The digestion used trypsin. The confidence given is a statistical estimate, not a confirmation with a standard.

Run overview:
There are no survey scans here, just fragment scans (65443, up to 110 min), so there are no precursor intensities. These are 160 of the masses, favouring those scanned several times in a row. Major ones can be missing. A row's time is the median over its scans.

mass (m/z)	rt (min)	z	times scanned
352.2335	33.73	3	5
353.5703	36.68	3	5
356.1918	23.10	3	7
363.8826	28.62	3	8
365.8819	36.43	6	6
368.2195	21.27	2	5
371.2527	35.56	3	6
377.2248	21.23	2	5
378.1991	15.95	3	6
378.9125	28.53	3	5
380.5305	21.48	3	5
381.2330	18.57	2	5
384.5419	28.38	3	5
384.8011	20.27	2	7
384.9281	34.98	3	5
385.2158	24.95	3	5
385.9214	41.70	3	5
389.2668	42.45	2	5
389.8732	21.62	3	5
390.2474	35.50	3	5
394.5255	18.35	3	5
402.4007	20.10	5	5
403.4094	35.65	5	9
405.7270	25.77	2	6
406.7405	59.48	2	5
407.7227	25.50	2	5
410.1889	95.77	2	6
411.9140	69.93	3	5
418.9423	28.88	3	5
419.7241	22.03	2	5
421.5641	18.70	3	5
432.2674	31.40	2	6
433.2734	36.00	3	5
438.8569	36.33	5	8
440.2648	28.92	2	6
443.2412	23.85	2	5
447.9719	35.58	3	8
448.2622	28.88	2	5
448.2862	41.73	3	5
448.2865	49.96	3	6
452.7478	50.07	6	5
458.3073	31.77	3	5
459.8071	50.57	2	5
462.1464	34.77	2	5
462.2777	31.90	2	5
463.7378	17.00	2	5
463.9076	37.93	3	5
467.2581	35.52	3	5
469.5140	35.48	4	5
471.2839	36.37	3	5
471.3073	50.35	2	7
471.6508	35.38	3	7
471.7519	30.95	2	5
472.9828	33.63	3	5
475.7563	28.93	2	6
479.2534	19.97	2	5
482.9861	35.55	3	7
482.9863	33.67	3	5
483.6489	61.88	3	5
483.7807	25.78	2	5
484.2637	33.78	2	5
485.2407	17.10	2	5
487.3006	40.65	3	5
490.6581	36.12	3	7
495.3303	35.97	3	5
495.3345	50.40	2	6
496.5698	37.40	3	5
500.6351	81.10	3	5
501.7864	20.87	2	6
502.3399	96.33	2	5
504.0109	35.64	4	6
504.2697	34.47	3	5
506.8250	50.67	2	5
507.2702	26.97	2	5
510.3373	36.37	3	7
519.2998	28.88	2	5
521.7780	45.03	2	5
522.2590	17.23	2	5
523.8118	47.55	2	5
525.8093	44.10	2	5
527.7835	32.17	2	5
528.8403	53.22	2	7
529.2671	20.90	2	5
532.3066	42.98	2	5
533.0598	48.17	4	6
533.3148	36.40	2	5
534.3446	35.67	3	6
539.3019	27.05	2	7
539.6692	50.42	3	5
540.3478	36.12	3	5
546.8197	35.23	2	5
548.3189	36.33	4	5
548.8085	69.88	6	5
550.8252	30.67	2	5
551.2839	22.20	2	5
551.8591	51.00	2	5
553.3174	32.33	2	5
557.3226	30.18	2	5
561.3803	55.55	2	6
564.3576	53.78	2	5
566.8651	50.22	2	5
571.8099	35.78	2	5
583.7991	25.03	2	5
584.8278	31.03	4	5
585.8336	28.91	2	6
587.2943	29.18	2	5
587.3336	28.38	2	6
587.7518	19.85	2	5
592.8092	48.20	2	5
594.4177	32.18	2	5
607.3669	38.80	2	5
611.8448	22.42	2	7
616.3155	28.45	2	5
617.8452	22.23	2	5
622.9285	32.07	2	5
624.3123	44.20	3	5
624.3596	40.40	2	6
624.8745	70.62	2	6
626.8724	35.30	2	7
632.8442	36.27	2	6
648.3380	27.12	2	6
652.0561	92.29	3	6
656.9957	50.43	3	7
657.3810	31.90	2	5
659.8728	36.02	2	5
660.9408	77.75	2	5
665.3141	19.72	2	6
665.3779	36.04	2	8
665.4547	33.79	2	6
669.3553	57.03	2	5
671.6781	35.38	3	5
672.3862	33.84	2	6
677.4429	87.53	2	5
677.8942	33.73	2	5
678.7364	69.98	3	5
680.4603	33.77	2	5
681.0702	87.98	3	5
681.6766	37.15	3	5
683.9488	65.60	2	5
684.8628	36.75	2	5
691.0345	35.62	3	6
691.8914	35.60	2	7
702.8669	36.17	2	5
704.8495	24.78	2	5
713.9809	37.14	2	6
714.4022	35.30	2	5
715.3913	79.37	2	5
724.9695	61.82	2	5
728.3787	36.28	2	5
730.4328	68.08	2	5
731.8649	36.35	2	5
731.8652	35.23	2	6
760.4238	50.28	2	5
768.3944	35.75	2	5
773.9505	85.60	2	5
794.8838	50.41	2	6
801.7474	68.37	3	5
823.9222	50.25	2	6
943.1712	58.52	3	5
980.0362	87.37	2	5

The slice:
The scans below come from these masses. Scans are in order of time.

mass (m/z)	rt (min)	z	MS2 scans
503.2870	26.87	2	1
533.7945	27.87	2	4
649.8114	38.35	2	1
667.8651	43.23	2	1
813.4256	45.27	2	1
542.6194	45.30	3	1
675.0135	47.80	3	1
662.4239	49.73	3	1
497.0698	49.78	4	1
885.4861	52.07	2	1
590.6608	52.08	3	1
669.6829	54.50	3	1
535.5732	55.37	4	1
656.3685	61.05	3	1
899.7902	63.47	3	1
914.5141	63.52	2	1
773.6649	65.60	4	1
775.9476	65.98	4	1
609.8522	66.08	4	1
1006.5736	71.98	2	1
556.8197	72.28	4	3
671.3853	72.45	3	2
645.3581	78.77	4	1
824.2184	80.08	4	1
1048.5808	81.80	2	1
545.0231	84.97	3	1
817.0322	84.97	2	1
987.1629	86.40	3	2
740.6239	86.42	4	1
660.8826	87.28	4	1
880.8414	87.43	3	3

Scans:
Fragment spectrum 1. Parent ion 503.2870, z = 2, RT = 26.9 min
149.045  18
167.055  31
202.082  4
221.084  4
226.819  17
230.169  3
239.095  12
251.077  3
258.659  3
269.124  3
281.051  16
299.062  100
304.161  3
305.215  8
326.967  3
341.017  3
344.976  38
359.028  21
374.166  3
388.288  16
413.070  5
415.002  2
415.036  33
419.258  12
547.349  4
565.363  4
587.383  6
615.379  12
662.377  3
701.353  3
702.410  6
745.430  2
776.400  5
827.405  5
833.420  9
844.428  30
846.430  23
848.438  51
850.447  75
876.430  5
Best match: (+304.21)-GGPVSER
Confidence: 0.90
Assigned peaks:
304.161	y2
305.215	whole tag
374.166	y3-NH3
419.258	b2
587.383	a4
615.379	b4
702.410	b5

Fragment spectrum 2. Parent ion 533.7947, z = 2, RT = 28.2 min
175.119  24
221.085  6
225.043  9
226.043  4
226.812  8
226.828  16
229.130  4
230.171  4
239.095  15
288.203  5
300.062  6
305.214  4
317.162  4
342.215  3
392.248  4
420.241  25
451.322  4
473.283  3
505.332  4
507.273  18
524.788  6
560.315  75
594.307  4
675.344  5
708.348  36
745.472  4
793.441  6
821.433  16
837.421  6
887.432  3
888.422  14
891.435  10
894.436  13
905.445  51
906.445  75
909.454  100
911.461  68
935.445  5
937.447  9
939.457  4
Best match: (+304.21)-SDSGGLAR
Confidence: 0.99
Assigned peaks:
175.119	y1
229.130	y2-NH3
305.214	whole tag
342.215	y3-NH3
392.248	b1
473.283	y5
507.273	b2
524.788	parent-H2O²⁺
560.315	y6
594.307	b3
675.344	y7
708.348	b5
793.441	a6
821.433	b6

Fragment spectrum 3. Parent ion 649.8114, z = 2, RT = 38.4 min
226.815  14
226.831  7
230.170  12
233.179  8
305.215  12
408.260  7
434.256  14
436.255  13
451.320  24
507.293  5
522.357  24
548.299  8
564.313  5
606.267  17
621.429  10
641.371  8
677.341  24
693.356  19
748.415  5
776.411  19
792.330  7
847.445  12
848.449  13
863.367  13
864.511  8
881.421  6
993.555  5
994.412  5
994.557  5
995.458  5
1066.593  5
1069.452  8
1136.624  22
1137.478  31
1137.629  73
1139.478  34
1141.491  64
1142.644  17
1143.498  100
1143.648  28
Best match: (+304.21)-MAGQ(+0.98)MGNER
Confidence: 0.90
Assigned peaks:
305.215	whole tag
408.260	a1
436.255	b1
507.293	b2
564.313	b3
606.267	y5
693.356	b4
792.330	y7
863.367	y8
881.421	b6
995.458	b7

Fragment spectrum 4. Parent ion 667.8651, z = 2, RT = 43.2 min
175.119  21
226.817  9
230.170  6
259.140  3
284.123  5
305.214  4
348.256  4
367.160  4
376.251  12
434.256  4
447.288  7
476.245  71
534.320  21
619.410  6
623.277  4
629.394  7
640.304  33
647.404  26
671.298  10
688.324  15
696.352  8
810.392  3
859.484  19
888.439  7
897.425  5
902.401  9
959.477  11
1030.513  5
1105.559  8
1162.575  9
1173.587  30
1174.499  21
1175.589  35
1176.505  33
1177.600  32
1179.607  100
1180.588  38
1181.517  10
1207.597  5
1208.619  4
Best match: (+304.21)-AASIPDATER
Confidence: 0.99
Assigned peaks:
175.119	y1
284.123	int PDA
305.214	whole tag
348.256	a1
376.251	b1
447.288	b2
476.245	y4
534.320	b3
619.410	a4
629.394	b4-H2O
647.404	b4
671.298	y6-NH3
688.324	y6
859.484	b6
888.439	y8
959.477	y9
Likely also present: (+304.21)-EFDNSYTR (2+, m/z 668.33): y5 640.304, b3 696.352, b4 810.392, b5 897.425, y7 902.401

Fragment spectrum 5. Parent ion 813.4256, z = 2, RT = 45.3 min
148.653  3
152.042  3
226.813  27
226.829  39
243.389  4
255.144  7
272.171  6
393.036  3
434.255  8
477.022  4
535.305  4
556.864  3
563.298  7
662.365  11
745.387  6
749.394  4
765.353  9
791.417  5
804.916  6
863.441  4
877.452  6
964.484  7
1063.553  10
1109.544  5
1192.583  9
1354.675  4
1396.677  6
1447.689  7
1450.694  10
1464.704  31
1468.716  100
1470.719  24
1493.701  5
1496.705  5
Best match: (+304.21)-EEVTNYSVQPR
Confidence: 0.99
Assigned peaks:
255.144	y2-NH3
272.171	y2
434.255	b1
535.305	a2
563.298	b2
662.365	b3
749.394	y6
804.916	parent-NH3²⁺
863.441	y7
877.452	b5
964.484	y8
1063.553	y9
1109.544	b7-H2O
1192.583	y10
1354.675	b9

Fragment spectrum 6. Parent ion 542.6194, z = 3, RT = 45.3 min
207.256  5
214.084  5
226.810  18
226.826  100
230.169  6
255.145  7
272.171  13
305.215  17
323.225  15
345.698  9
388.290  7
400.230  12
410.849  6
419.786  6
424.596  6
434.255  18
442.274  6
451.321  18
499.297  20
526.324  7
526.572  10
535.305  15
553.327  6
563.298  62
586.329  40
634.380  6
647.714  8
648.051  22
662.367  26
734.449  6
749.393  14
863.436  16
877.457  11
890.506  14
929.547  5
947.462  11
The same neutral mass as scan 5, in a different charge state and at about the same time. The peaks in common include that scan's b1, b2, b3, b5, y2, y6 and y7.
Best match: (+304.21)-EEVTNYSVQPR
Confidence: 0.99
Assigned peaks:
255.145	y2-NH3
272.171	y2
305.215	whole tag
400.230	y3
434.255	b1
499.297	y4
535.305	a2
563.298	b2
586.329	y5
662.367	b3
749.393	y6
863.436	y7
877.457	b5
947.462	y8-NH3

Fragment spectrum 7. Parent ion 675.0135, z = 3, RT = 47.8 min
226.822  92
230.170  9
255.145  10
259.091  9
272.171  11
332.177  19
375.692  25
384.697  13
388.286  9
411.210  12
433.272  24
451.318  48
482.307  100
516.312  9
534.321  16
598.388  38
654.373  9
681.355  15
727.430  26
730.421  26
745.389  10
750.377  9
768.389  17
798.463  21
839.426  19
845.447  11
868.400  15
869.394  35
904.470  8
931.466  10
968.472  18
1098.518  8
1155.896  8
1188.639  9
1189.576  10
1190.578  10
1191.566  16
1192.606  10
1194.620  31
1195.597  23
Best match: (+304.21)-QTM(+15.99)SAEEQAEFK(+304.21)
Confidence: 0.99
Assigned peaks:
433.272	b1
451.318	y1
516.312	b2-H2O
534.321	b2
598.388	y2
681.355	b3
727.430	y3
750.377	b4-H2O
768.389	b4
798.463	y4
839.426	b5
904.470	b6-CH4SO
968.472	b6

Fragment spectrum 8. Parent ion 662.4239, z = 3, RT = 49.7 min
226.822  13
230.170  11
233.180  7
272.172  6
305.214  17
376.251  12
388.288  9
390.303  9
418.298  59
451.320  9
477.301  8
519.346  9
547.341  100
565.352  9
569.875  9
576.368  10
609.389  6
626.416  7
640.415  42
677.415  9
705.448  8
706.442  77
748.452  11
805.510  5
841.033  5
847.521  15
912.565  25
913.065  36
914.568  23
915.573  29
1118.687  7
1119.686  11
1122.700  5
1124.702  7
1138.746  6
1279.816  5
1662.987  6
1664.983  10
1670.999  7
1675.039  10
Best match: (+304.21)-ATVTAVK(+304.21)PGTK(+304.21)
Confidence: 0.99
Assigned peaks:
305.214	whole tag
376.251	b1
451.320	y1
477.301	b2
569.875	y5²⁺
576.368	b3
609.389	y3
640.415	b7²⁺
677.415	b4
705.448	y8²⁺
706.442	y4
748.452	b5
805.510	y10²⁺
847.521	b6
1138.746	y5
1279.816	b7

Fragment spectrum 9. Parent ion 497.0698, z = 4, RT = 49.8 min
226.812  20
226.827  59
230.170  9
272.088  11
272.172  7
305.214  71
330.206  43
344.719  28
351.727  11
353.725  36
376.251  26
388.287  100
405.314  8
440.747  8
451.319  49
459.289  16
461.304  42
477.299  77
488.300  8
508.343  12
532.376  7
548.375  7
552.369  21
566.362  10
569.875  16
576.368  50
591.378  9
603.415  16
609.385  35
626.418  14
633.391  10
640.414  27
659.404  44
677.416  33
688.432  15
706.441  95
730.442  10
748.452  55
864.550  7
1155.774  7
The same neutral mass as scan 8, at another charge and at about the same time. Recurring here: that scan's b3, b4, b5, b7²⁺, y1, y3, y4 and y5²⁺.
Best match: (+304.21)-ATVTAVK(+304.21)PGTK(+304.21)
Confidence: 0.99
Assigned peaks:
305.214	whole tag
344.719	y4-H2O²⁺
353.725	y4²⁺
376.251	b1
451.319	y1
459.289	b2-H2O
477.299	b2
532.376	int VK(+304.21)
548.375	a3
552.369	y2
569.875	y5²⁺
576.368	b3
591.378	y3-H2O
603.415	int AVK(+304.21)
609.385	y3
640.414	b7²⁺
659.404	b4-H2O
677.416	b4
688.432	y4-H2O
706.441	y4
730.442	b5-H2O
748.452	b5

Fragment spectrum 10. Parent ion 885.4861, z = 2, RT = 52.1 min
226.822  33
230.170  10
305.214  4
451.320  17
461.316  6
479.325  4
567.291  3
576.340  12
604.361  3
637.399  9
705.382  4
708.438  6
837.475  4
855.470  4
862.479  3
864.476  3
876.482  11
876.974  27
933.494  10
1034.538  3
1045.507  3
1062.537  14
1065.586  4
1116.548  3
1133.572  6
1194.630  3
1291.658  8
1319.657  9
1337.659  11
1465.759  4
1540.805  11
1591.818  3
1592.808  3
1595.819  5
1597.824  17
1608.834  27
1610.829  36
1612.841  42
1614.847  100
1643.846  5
Best match: (+304.21)-RDEVEEAWK(+304.21)
Confidence: 0.99
Assigned peaks:
305.214	whole tag
451.320	y1
461.316	b1
567.291	b7²⁺
576.340	b2
637.399	y2
705.382	b3
708.438	y3
837.475	y4
876.482	parent-H2O²⁺
876.974	parent-NH3²⁺
933.494	b5
1034.538	a6
1045.507	b6-NH3
1062.537	b6
1065.586	y6
1116.548	b7-NH3
1133.572	b7
1194.630	y7
1291.658	y8-H2O
1319.657	b8

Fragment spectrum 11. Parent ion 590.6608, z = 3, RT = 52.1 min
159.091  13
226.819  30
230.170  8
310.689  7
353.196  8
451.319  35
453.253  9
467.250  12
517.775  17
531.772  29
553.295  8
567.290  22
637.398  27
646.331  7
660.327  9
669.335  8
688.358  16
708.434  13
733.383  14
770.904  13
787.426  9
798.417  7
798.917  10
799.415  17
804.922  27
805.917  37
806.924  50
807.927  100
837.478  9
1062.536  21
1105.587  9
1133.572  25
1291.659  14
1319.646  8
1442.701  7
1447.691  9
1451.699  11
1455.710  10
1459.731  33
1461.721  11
The same neutral mass as scan 10, in a different charge state and at about the same time. The peaks in common include that scan's b6, b7, b7²⁺, b8, y1, y2, y3 and y4.
Best match: (+304.21)-RDEVEEAWK(+304.21)
Confidence: 0.99
Assigned peaks:
159.091	immonium W
310.689	y2-NH3²⁺
353.196	b3²⁺
451.319	y1
467.250	b5²⁺
531.772	b6²⁺
567.290	b7²⁺
637.398	y2
646.331	y8-H2O²⁺
660.327	b8²⁺
688.358	b3-NH3
708.434	y3
787.426	b4-NH3
837.478	y4
1062.536	b6
1133.572	b7
1291.659	a8
1319.646	b8

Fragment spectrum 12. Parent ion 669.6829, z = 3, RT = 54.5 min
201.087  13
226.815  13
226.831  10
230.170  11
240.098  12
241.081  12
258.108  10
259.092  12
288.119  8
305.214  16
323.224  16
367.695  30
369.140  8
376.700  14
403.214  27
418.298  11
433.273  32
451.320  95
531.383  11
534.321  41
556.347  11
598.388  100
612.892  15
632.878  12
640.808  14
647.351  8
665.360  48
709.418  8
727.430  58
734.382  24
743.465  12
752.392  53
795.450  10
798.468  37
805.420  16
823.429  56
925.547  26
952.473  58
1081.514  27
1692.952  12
Against scan 7, the neutral mass is about 15.99 Da lighter. The peaks in common include scan 7's b1, b2, y1, y2, y3 and y4. Moved by the same mass: that scan's b3 to 665.360, b4 to 752.392, b5 to 823.429, b6 to 952.473.
Best match: (+304.21)-QTMSAEEQAEFK(+304.21)
Confidence: 0.99
Assigned peaks:
201.087	int AE
240.098	int EQ-H2O
241.081	int EE-H2O
258.108	int EQ
259.092	int EE
288.119	int SAE
305.214	whole tag
433.273	b1
451.320	y1
534.321	b2
598.388	y2
647.351	b3-H2O
665.360	b3
709.418	y3-H2O
727.430	y3
734.382	b4-H2O
752.392	b4
798.468	y4
805.420	b5-H2O
823.429	b5
952.473	b6
1081.514	b7

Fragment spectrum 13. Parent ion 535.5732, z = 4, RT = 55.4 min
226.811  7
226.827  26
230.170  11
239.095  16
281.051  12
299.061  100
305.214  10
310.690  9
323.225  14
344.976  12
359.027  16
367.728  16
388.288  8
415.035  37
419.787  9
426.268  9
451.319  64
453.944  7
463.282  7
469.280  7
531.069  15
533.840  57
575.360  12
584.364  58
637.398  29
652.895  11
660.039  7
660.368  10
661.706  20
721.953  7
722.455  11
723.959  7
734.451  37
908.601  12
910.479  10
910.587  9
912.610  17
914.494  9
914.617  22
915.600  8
Best match: (+304.21)-TK(+304.21)IDTHTPWK(+304.21)
Confidence: 0.99
Assigned peaks:
305.214	whole tag
310.690	y2-NH3²⁺
367.728	y3²⁺
419.787	b2²⁺
451.319	y1
469.280	b7³⁺
531.069	parent-H2O⁴⁺
533.840	b4²⁺
575.360	b5-H2O²⁺
584.364	b5²⁺
637.398	y2
652.895	b6²⁺
734.451	y3

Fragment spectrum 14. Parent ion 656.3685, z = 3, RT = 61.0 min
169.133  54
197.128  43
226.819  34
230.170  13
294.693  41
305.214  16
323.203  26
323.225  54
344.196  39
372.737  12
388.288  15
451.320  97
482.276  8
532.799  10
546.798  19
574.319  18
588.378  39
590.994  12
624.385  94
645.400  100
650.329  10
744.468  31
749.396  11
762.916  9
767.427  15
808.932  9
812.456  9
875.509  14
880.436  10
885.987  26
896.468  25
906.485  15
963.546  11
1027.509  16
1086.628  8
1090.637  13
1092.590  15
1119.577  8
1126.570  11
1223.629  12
Best match: (+304.21)-PVFVTDEMVGHK(+304.21)
Confidence: 0.99
Assigned peaks:
294.693	y2²⁺
305.214	whole tag
323.203	y3²⁺
372.737	y4²⁺
451.320	y1
588.378	y2
645.400	y3
744.468	y4
875.509	y5
963.546	b6
1092.590	b7
1119.577	y7
1223.629	b8

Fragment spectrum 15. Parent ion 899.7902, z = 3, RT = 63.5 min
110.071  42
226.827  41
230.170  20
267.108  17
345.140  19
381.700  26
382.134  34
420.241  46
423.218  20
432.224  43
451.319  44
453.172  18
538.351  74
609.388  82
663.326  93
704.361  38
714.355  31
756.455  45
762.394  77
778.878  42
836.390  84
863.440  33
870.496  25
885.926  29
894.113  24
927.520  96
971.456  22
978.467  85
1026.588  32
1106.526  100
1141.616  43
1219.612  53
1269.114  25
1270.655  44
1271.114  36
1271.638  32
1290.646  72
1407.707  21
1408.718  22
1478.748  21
Best match: (+304.21)-DQDVTDQIAHEDVGNFASK(+304.21)
Confidence: 0.99
Assigned peaks:
110.071	immonium H
267.108	int HE
345.140	int TDQ
382.134	int HED
420.241	b1
451.319	y1
453.172	int AHED
538.351	y2
609.388	y3
663.326	b3
704.361	y10²⁺
714.355	b10²⁺
756.455	y4
762.394	b4
778.878	b11²⁺
836.390	b12²⁺
863.440	b5
870.496	y5
885.926	b13²⁺
894.113	parent-NH3³⁺
927.520	y6
971.456	b15²⁺
978.467	b6
1026.588	y7
1106.526	b7
1141.616	y8
1219.612	b8
1270.655	y9
1290.646	b9
1407.707	y10
1408.718	y10 isotope
1478.748	y11

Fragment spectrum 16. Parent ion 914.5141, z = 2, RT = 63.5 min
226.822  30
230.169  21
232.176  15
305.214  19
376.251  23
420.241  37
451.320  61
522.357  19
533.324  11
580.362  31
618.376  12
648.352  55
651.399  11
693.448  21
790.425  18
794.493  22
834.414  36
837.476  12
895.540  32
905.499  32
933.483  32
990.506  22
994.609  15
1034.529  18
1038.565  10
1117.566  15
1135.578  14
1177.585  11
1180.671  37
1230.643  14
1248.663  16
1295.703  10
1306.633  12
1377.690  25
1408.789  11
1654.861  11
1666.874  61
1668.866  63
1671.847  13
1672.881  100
Best match: (+304.21)-DIDGEVTTLEK(+304.21)
Confidence: 0.99
Assigned peaks:
305.214	whole tag
420.241	b1
451.320	y1
533.324	b2
580.362	y2
648.352	b3
693.448	y3
794.493	y4
834.414	b5
895.540	y5
905.499	parent-H2O²⁺
933.483	b6
994.609	y6
1034.529	b7
1117.566	b8-H2O
1135.578	b8
1180.671	y8
1230.643	b9-H2O
1248.663	b9
1295.703	y9
1408.789	y10
Likely also present: (+304.21)-ALEGDAEWEAK(+304.21) (2+, m/z 913.99): y2 522.357, b3 618.376, y3 651.399, b5 790.425, y4 837.476, b7 990.506

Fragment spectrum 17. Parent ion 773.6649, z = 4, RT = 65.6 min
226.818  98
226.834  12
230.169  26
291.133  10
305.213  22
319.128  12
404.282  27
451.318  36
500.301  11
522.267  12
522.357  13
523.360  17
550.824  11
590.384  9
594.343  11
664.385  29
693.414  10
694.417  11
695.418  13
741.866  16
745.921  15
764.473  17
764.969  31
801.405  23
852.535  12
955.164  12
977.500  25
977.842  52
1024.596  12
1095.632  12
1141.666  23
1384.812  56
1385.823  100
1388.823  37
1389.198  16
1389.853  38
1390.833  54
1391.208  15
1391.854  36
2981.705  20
Best match: (+304.21)-K(+304.21)MMTLNYPEEK(+304.21)YEYSPR
Confidence: 0.90
Assigned peaks:
305.213	whole tag
500.301	b3²⁺
522.267	y4
550.824	b4²⁺
664.385	b6²⁺
745.921	b7²⁺
801.405	y10²⁺

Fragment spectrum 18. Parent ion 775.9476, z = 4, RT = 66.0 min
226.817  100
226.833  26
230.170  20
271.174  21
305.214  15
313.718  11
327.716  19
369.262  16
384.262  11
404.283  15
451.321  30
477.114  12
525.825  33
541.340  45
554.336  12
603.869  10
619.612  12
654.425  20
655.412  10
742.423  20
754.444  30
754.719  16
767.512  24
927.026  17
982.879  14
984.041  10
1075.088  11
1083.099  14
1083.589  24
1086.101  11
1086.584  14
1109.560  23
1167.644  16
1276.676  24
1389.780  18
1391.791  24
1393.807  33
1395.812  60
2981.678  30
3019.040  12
Best match: (+304.21)-VHIIPAAQNPLK(+304.21)TPVEGPTPEQR
Confidence: 0.90
Assigned peaks:
271.174	b2²⁺
305.214	whole tag
327.716	b3²⁺
384.262	b4²⁺
404.283	b1
541.340	b2
654.425	b3
767.512	b4
927.026	y14²⁺
984.041	y15²⁺
1075.088	y17-NH3²⁺
1083.589	y17²⁺
1109.560	y10
1167.644	y19²⁺

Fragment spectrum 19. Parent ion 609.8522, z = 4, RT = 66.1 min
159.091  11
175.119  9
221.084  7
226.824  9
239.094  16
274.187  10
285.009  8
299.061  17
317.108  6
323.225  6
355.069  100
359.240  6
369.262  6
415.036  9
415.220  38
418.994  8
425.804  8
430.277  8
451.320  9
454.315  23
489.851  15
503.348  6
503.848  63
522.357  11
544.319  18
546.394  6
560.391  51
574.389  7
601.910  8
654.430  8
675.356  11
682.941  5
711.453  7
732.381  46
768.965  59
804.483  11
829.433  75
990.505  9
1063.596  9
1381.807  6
Best match: (+304.21)-K(+304.21)IGVLTSGGDAPGMNAAIR
Confidence: 0.99
Assigned peaks:
175.119	y1
317.108	int SGGD
359.240	y3
369.262	b1²⁺
415.220	y8²⁺
425.804	b2²⁺
430.277	y4
454.315	b3²⁺
503.848	b4²⁺
544.319	y5
560.391	b5²⁺
601.910	b6-H2O²⁺
654.430	b7²⁺
675.356	y6
682.941	b8²⁺
711.453	b9²⁺
732.381	y7
768.965	b10²⁺
804.483	b11²⁺
829.433	y8

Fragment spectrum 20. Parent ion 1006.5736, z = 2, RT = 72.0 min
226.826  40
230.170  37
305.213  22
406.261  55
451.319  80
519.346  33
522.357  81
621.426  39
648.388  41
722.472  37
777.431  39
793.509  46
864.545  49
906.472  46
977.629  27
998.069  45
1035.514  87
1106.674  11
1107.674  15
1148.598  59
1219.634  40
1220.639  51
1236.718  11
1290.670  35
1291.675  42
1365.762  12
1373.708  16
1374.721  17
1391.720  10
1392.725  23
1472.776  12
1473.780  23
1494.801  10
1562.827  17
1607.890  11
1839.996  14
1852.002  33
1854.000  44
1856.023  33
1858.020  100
Best match: (+304.21)-TLEEEEIAATVAK(+304.21)
Confidence: 0.99
Assigned peaks:
305.213	whole tag
406.261	b1
451.319	y1
519.346	b2
522.357	y2
621.426	y3
648.388	b3
722.472	y4
777.431	b4
793.509	y5
864.545	y6
906.472	b5
977.629	y7
1035.514	b6
1106.674	y8
1107.674	y8 isotope
1148.598	b7
1219.634	b8
1220.639	b8 isotope
1290.670	b9
1291.675	b9 isotope
1373.708	b10-H2O
1374.721	b10-H2O isotope
1391.720	b10
1472.776	b11-H2O

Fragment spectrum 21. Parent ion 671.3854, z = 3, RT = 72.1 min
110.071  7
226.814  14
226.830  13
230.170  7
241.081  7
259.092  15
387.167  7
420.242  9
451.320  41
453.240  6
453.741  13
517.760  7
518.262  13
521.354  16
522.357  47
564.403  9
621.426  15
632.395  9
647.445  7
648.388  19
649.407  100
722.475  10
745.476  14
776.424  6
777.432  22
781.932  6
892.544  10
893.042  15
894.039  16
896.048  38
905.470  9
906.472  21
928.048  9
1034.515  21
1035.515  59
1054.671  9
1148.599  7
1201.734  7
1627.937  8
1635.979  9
Same neutral mass as scan 20, in a different charge state and at about the same time. Recurring here: that scan's b4, b5, b6, b7, y1, y2, y3 and y4.
Best match: (+304.21)-TLEEEEIAATVAK(+304.21)
Confidence: 0.99
Assigned peaks:
451.320	y1
522.357	y2
621.426	y3
648.388	b3
722.475	y4
777.432	b4
906.472	b5
1035.515	b6
1148.599	b7

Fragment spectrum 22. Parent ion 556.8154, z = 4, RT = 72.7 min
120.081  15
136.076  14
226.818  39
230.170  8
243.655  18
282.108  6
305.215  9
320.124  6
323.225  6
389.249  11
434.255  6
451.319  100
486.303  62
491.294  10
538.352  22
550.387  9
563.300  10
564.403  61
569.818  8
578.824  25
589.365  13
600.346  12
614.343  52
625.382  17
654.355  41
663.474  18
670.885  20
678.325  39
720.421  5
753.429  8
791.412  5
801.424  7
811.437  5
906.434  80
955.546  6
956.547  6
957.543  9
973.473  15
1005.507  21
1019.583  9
Best match: (+304.21)-TGSGIWLHAIPDSVPLTR
Confidence: 0.90
Assigned peaks:
243.655	y4²⁺
305.215	whole tag
389.249	y3
486.303	y4
569.818	b8-H2O²⁺
578.824	b8²⁺
614.343	b9²⁺
670.885	b10²⁺
720.421	b5
811.437	b13-H2O²⁺
1019.583	b7

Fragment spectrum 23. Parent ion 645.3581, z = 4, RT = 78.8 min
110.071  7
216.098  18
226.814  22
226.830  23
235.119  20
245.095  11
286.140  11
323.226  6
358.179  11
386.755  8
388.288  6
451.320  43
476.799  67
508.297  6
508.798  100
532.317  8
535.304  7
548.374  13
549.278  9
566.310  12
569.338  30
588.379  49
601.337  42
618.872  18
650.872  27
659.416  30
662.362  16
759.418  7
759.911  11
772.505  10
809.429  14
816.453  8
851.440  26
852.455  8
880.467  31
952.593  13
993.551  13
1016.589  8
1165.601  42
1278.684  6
Best match: TNVPHIFAIGDIVGQPM(+15.99)LAHK(+304.21)
Confidence: 0.80
Other candidates: TNVPHIFAIGDIVGQP(+15.99)MLAHK(+304.21) (confidence 0.20)
Assigned peaks (first sequence):
110.071	immonium H
216.098	b2
235.119	int PH
245.095	int PM(+15.99)
286.140	int IGD
358.179	int PM(+15.99)L
386.755	y4²⁺
451.320	y1
476.799	y6-CH4SO²⁺
508.798	y6²⁺
549.278	b5
566.310	int PHIFA
569.338	y8-CH4SO²⁺
588.379	y2
601.337	y8²⁺
618.872	y9-CH4SO²⁺
650.872	y9²⁺
659.416	y3
662.362	b6
772.505	y4
809.429	b7
880.467	b8
952.593	y6-CH4SO
993.551	b9
1016.589	y6
1165.601	b11
1278.684	b12

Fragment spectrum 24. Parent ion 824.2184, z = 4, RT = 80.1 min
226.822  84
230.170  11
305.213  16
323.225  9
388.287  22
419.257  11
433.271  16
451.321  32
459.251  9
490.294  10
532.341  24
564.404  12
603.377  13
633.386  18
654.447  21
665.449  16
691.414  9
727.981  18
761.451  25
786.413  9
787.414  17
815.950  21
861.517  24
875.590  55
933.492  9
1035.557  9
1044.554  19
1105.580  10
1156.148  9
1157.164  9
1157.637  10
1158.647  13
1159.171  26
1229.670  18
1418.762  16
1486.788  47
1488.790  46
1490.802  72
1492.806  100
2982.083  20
Best match: (+304.21)-QVTQN(+0.98)GTATQETFQFK(+304.21)PLTLK(+304.21)
Confidence: 0.98
Assigned peaks:
305.213	whole tag
433.271	b1
451.321	y1
532.341	b2
564.404	y2
633.386	b3
654.447	y6²⁺
665.449	y3
727.981	y7²⁺
761.451	b4
875.590	y5
933.492	b6
1105.580	b8

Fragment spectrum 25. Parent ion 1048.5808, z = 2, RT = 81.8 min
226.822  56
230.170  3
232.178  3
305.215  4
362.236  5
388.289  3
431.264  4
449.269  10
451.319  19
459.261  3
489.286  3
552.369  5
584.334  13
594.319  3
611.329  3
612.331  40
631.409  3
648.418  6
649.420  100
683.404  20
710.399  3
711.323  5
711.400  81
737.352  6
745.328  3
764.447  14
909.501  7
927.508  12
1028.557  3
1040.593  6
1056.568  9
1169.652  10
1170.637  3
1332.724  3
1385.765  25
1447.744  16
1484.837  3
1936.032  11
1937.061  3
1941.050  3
Best match: (+304.21)-GSYVPTFIYDPTK(+304.21)
Confidence: 0.99
Assigned peaks:
305.215	whole tag
362.236	b1
449.269	b2
451.319	y1
459.261	int PTFI
552.369	y2
584.334	a3
594.319	b3-H2O
612.331	b3
631.409	y3-H2O
649.420	y3
683.404	a4
711.400	b4
737.352	int PTFIYD
764.447	y4
909.501	b6
927.508	y5
1040.593	y6
1056.568	b7
1169.652	b8
1170.637	y7-NH3
1332.724	b9
1385.765	y9
1447.744	b10
1484.837	y10

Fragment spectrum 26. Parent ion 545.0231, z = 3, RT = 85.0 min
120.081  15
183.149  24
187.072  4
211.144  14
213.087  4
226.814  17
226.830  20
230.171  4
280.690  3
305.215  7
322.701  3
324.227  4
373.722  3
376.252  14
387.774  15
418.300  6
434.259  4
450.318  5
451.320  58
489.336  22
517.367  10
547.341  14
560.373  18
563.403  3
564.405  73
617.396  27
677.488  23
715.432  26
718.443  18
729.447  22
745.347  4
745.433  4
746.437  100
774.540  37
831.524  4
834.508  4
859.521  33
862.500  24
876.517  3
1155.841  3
Best match: (+304.21)-ALAGELPLLK(+304.21)
Confidence: 0.99
Assigned peaks:
183.149	int LP-CO
187.072	int GE
211.144	int LP
305.215	whole tag
324.227	int LPL
376.252	b1
387.774	y4²⁺
451.320	y1
489.336	b2
560.373	b3
564.405	y2
617.396	b4
677.488	y3
718.443	a5
746.437	b5
774.540	y4
831.524	a6
859.521	b6

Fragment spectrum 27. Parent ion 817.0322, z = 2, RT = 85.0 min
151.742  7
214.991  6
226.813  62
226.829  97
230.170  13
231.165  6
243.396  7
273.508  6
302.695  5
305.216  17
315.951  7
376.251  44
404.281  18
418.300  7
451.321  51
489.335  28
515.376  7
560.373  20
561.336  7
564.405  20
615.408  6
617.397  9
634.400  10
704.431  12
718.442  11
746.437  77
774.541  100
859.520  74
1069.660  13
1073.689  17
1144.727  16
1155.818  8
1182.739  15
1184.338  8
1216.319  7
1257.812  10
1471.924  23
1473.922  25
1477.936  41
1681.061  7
Same neutral mass as scan 26, in a different charge state and at about the same time. Recurring here: scan 26's b2, b3, b4, b5, b6, y1, y2 and y4.
Best match: (+304.21)-ALAGELPLLK(+304.21)
Confidence: 0.99
Assigned peaks:
305.216	whole tag
376.251	b1
451.321	y1
489.335	b2
560.373	b3
564.405	y2
617.397	b4
718.442	a5
746.437	b5
774.541	y4
859.520	b6
1069.660	b8
1073.689	y7
1144.727	y8
1182.739	b9
1257.812	y9

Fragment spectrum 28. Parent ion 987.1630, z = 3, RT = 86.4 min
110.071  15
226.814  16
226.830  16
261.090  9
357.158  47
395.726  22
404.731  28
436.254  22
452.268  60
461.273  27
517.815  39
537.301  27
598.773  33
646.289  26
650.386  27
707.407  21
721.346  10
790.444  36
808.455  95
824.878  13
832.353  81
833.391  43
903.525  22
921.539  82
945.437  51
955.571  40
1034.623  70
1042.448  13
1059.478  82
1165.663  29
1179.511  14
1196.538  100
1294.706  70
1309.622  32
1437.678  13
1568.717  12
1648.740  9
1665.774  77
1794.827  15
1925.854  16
Best match: (+304.21)-MTIGTILMEPMQIHNIGENNNER
Confidence: 0.99
Assigned peaks:
110.071	immonium H
261.090	int ME
357.158	int PMQ
436.254	b1
537.301	b2
598.773	y10²⁺
646.289	y5
650.386	b3
707.407	b4
721.346	int PMQIHN
790.444	b5-H2O
808.455	b5
824.878	y14-NH3²⁺
832.353	y7
833.391	y14²⁺
903.525	b6-H2O
921.539	b6
945.437	y8
1034.623	b7
1042.448	y9-NH3
1059.478	y9
1165.663	b8
1179.511	y10-NH3
1196.538	y10
1294.706	b9
1309.622	y11
1437.678	y12
1568.717	y13
1648.740	y14-NH3
1665.774	y14
1794.827	y15
1925.854	y16

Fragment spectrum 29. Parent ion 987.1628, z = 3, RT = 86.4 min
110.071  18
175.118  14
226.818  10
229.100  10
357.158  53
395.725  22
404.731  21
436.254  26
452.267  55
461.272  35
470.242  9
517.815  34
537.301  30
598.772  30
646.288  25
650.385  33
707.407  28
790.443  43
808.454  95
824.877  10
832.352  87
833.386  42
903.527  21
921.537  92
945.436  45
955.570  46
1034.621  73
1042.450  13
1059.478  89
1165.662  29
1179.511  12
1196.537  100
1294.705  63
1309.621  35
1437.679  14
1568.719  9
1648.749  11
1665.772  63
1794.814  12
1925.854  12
Same precursor as scan 28 and at about the same time. Shared peaks include scan 28's y10²⁺, y11, y12, y13, y14, y14²⁺, y15 and y16.
Best match: (+304.21)-MTIGTILMEPMQIHNIGENNNER
Confidence: 0.99
Assigned peaks:
110.071	immonium H
175.118	y1
229.100	int PM
357.158	int PMQ
436.254	b1
470.242	int PMQI
537.301	b2
598.772	y10²⁺
646.288	y5
650.385	b3
707.407	b4
790.443	b5-H2O
808.454	b5
824.877	y14-NH3²⁺
832.352	y7
833.386	y14²⁺
903.527	b6-H2O
921.537	b6
945.436	y8
1034.621	b7
1042.450	y9-NH3
1059.478	y9
1165.662	b8
1179.511	y10-NH3
1196.537	y10
1294.705	b9
1309.621	y11
1437.679	y12
1568.719	y13
1648.749	y14-NH3
1665.772	y14
1794.814	y15
1925.854	y16

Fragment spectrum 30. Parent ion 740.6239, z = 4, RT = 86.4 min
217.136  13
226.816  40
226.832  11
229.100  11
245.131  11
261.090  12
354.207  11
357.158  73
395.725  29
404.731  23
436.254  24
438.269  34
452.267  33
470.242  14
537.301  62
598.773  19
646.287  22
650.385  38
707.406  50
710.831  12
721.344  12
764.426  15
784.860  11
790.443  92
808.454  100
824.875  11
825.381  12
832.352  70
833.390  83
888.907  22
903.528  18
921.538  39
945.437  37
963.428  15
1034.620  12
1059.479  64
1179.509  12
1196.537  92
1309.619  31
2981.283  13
The same neutral mass as scan 29, in a different charge state and at about the same time. Shared peaks include that scan's y5, y7, y8, y9, y10, y10²⁺, y11 and y14²⁺.
Best match: (+304.21)-MTIGTILMEPMQIHNIGENNNER
Confidence: 0.99
Assigned peaks:
217.136	int LM-CO
229.100	int PM
245.131	int LM
261.090	int ME
357.158	int PMQ
436.254	b1
470.242	int PMQI
537.301	b2
598.773	y10²⁺
646.287	y5
650.385	b3
707.406	b4
710.831	y12-NH3²⁺
721.344	int PMQIHN
784.860	y13²⁺
790.443	b5-H2O
808.454	b5
824.875	y14-NH3²⁺
825.381	y14-NH3²⁺ isotope
832.352	y7
833.390	y14²⁺
888.907	y15-H2O²⁺
903.528	b6-H2O
921.538	b6
945.437	y8
963.428	y16²⁺
1034.620	b7
1059.479	y9
1179.509	y10-NH3
1196.537	y10
1309.619	y11

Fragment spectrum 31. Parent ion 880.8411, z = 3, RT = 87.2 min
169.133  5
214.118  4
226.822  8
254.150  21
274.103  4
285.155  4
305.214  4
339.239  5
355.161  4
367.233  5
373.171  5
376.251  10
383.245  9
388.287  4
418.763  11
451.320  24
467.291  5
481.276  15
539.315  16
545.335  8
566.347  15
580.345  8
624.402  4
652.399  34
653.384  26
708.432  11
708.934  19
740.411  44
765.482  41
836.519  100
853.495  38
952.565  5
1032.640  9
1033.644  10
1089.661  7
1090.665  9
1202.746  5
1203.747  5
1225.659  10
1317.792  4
Best match: (+304.21)-AYILAPVGLNVGDTVISSDK(+304.21)
Confidence: 0.60
Other candidates: (+304.21)-AYIIAPVGLNVGDTVLSSDK(+304.21) (confidence 0.35)
Assigned peaks (first sequence):
214.118	int NV
254.150	int PVG
274.103	int GDT
285.155	int GLN
305.214	whole tag
367.233	int PVGL
373.171	int VGDT
376.251	b1
451.320	y1
481.276	int PVGLN
539.315	b2
566.347	y2
580.345	int PVGLNV
624.402	a3
652.399	b3
653.384	y3
740.411	y4
765.482	b4
836.519	b5
853.495	y5
952.565	y6
1032.640	b7
1033.644	b7 isotope
1089.661	b8
1090.665	b8 isotope
1202.746	b9
1203.747	b9 isotope
1225.659	y9

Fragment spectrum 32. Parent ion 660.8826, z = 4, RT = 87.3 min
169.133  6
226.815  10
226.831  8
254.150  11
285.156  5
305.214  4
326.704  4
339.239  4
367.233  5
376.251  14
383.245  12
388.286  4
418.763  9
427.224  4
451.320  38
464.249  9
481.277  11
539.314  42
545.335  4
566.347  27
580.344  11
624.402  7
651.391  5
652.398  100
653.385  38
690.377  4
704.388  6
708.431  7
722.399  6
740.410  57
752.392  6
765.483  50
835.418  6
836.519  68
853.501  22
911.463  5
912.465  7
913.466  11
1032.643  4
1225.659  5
Best match: (+304.21)-AYILAPVGLNVGDTVISSDK(+304.21)
Confidence: 0.60
Other candidates: (+304.21)-AYIIAPVGLNVGDTVLSSDK(+304.21) (confidence 0.35)
Assigned peaks (first sequence):
254.150	int PVG
285.156	int GLN
305.214	whole tag
367.233	int PVGL
376.251	b1
451.320	y1
481.277	int PVGLN
539.314	b2
566.347	y2
580.344	int PVGLNV
624.402	a3
652.398	b3
653.385	y3
722.399	y4-H2O
740.410	y4
765.483	b4
836.519	b5
853.501	y5
1032.643	b7
1225.659	y9

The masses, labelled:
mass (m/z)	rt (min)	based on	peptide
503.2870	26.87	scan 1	(+304.21)-GGPVSER
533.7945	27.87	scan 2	(+304.21)-SDSGGLAR
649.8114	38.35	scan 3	(+304.21)-MAGQ(+0.98)MGNER
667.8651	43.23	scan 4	(+304.21)-AASIPDATER
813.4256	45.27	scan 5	(+304.21)-EEVTNYSVQPR
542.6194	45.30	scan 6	(+304.21)-EEVTNYSVQPR
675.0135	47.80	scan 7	(+304.21)-QTM(+15.99)SAEEQAEFK(+304.21)
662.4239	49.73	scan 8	(+304.21)-ATVTAVK(+304.21)PGTK(+304.21)
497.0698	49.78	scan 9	(+304.21)-ATVTAVK(+304.21)PGTK(+304.21)
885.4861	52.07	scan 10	(+304.21)-RDEVEEAWK(+304.21)
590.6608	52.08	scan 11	(+304.21)-RDEVEEAWK(+304.21)
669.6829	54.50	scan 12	(+304.21)-QTMSAEEQAEFK(+304.21)
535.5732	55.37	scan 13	(+304.21)-TK(+304.21)IDTHTPWK(+304.21)
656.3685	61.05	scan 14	(+304.21)-PVFVTDEMVGHK(+304.21)
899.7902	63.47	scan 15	(+304.21)-DQDVTDQIAHEDVGNFASK(+304.21)
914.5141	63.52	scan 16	(+304.21)-DIDGEVTTLEK(+304.21)
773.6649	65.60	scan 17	(+304.21)-K(+304.21)MMTLNYPEEK(+304.21)YEYSPR
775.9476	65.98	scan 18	(+304.21)-VHIIPAAQNPLK(+304.21)TPVEGPTPEQR
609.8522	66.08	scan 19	(+304.21)-K(+304.21)IGVLTSGGDAPGMNAAIR
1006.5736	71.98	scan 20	(+304.21)-TLEEEEIAATVAK(+304.21)
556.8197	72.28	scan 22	(+304.21)-TGSGIWLHAIPDSVPLTR
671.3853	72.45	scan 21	(+304.21)-TLEEEEIAATVAK(+304.21)
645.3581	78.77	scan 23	TNVPHIFAIGDIVGQPM(+15.99)LAHK(+304.21) (site uncertain)
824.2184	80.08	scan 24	(+304.21)-QVTQN(+0.98)GTATQETFQFK(+304.21)PLTLK(+304.21)
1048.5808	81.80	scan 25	(+304.21)-GSYVPTFIYDPTK(+304.21)
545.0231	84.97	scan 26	(+304.21)-ALAGELPLLK(+304.21)
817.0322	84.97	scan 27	(+304.21)-ALAGELPLLK(+304.21)
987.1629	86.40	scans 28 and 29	(+304.21)-MTIGTILMEPMQIHNIGENNNER
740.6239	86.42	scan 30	(+304.21)-MTIGTILMEPMQIHNIGENNNER
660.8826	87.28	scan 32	(+304.21)-AYILAPVGLNVGDTVISSDK(+304.21) (I or L uncertain)
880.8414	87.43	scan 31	(+304.21)-AYILAPVGLNVGDTVISSDK(+304.21) (I or L uncertain)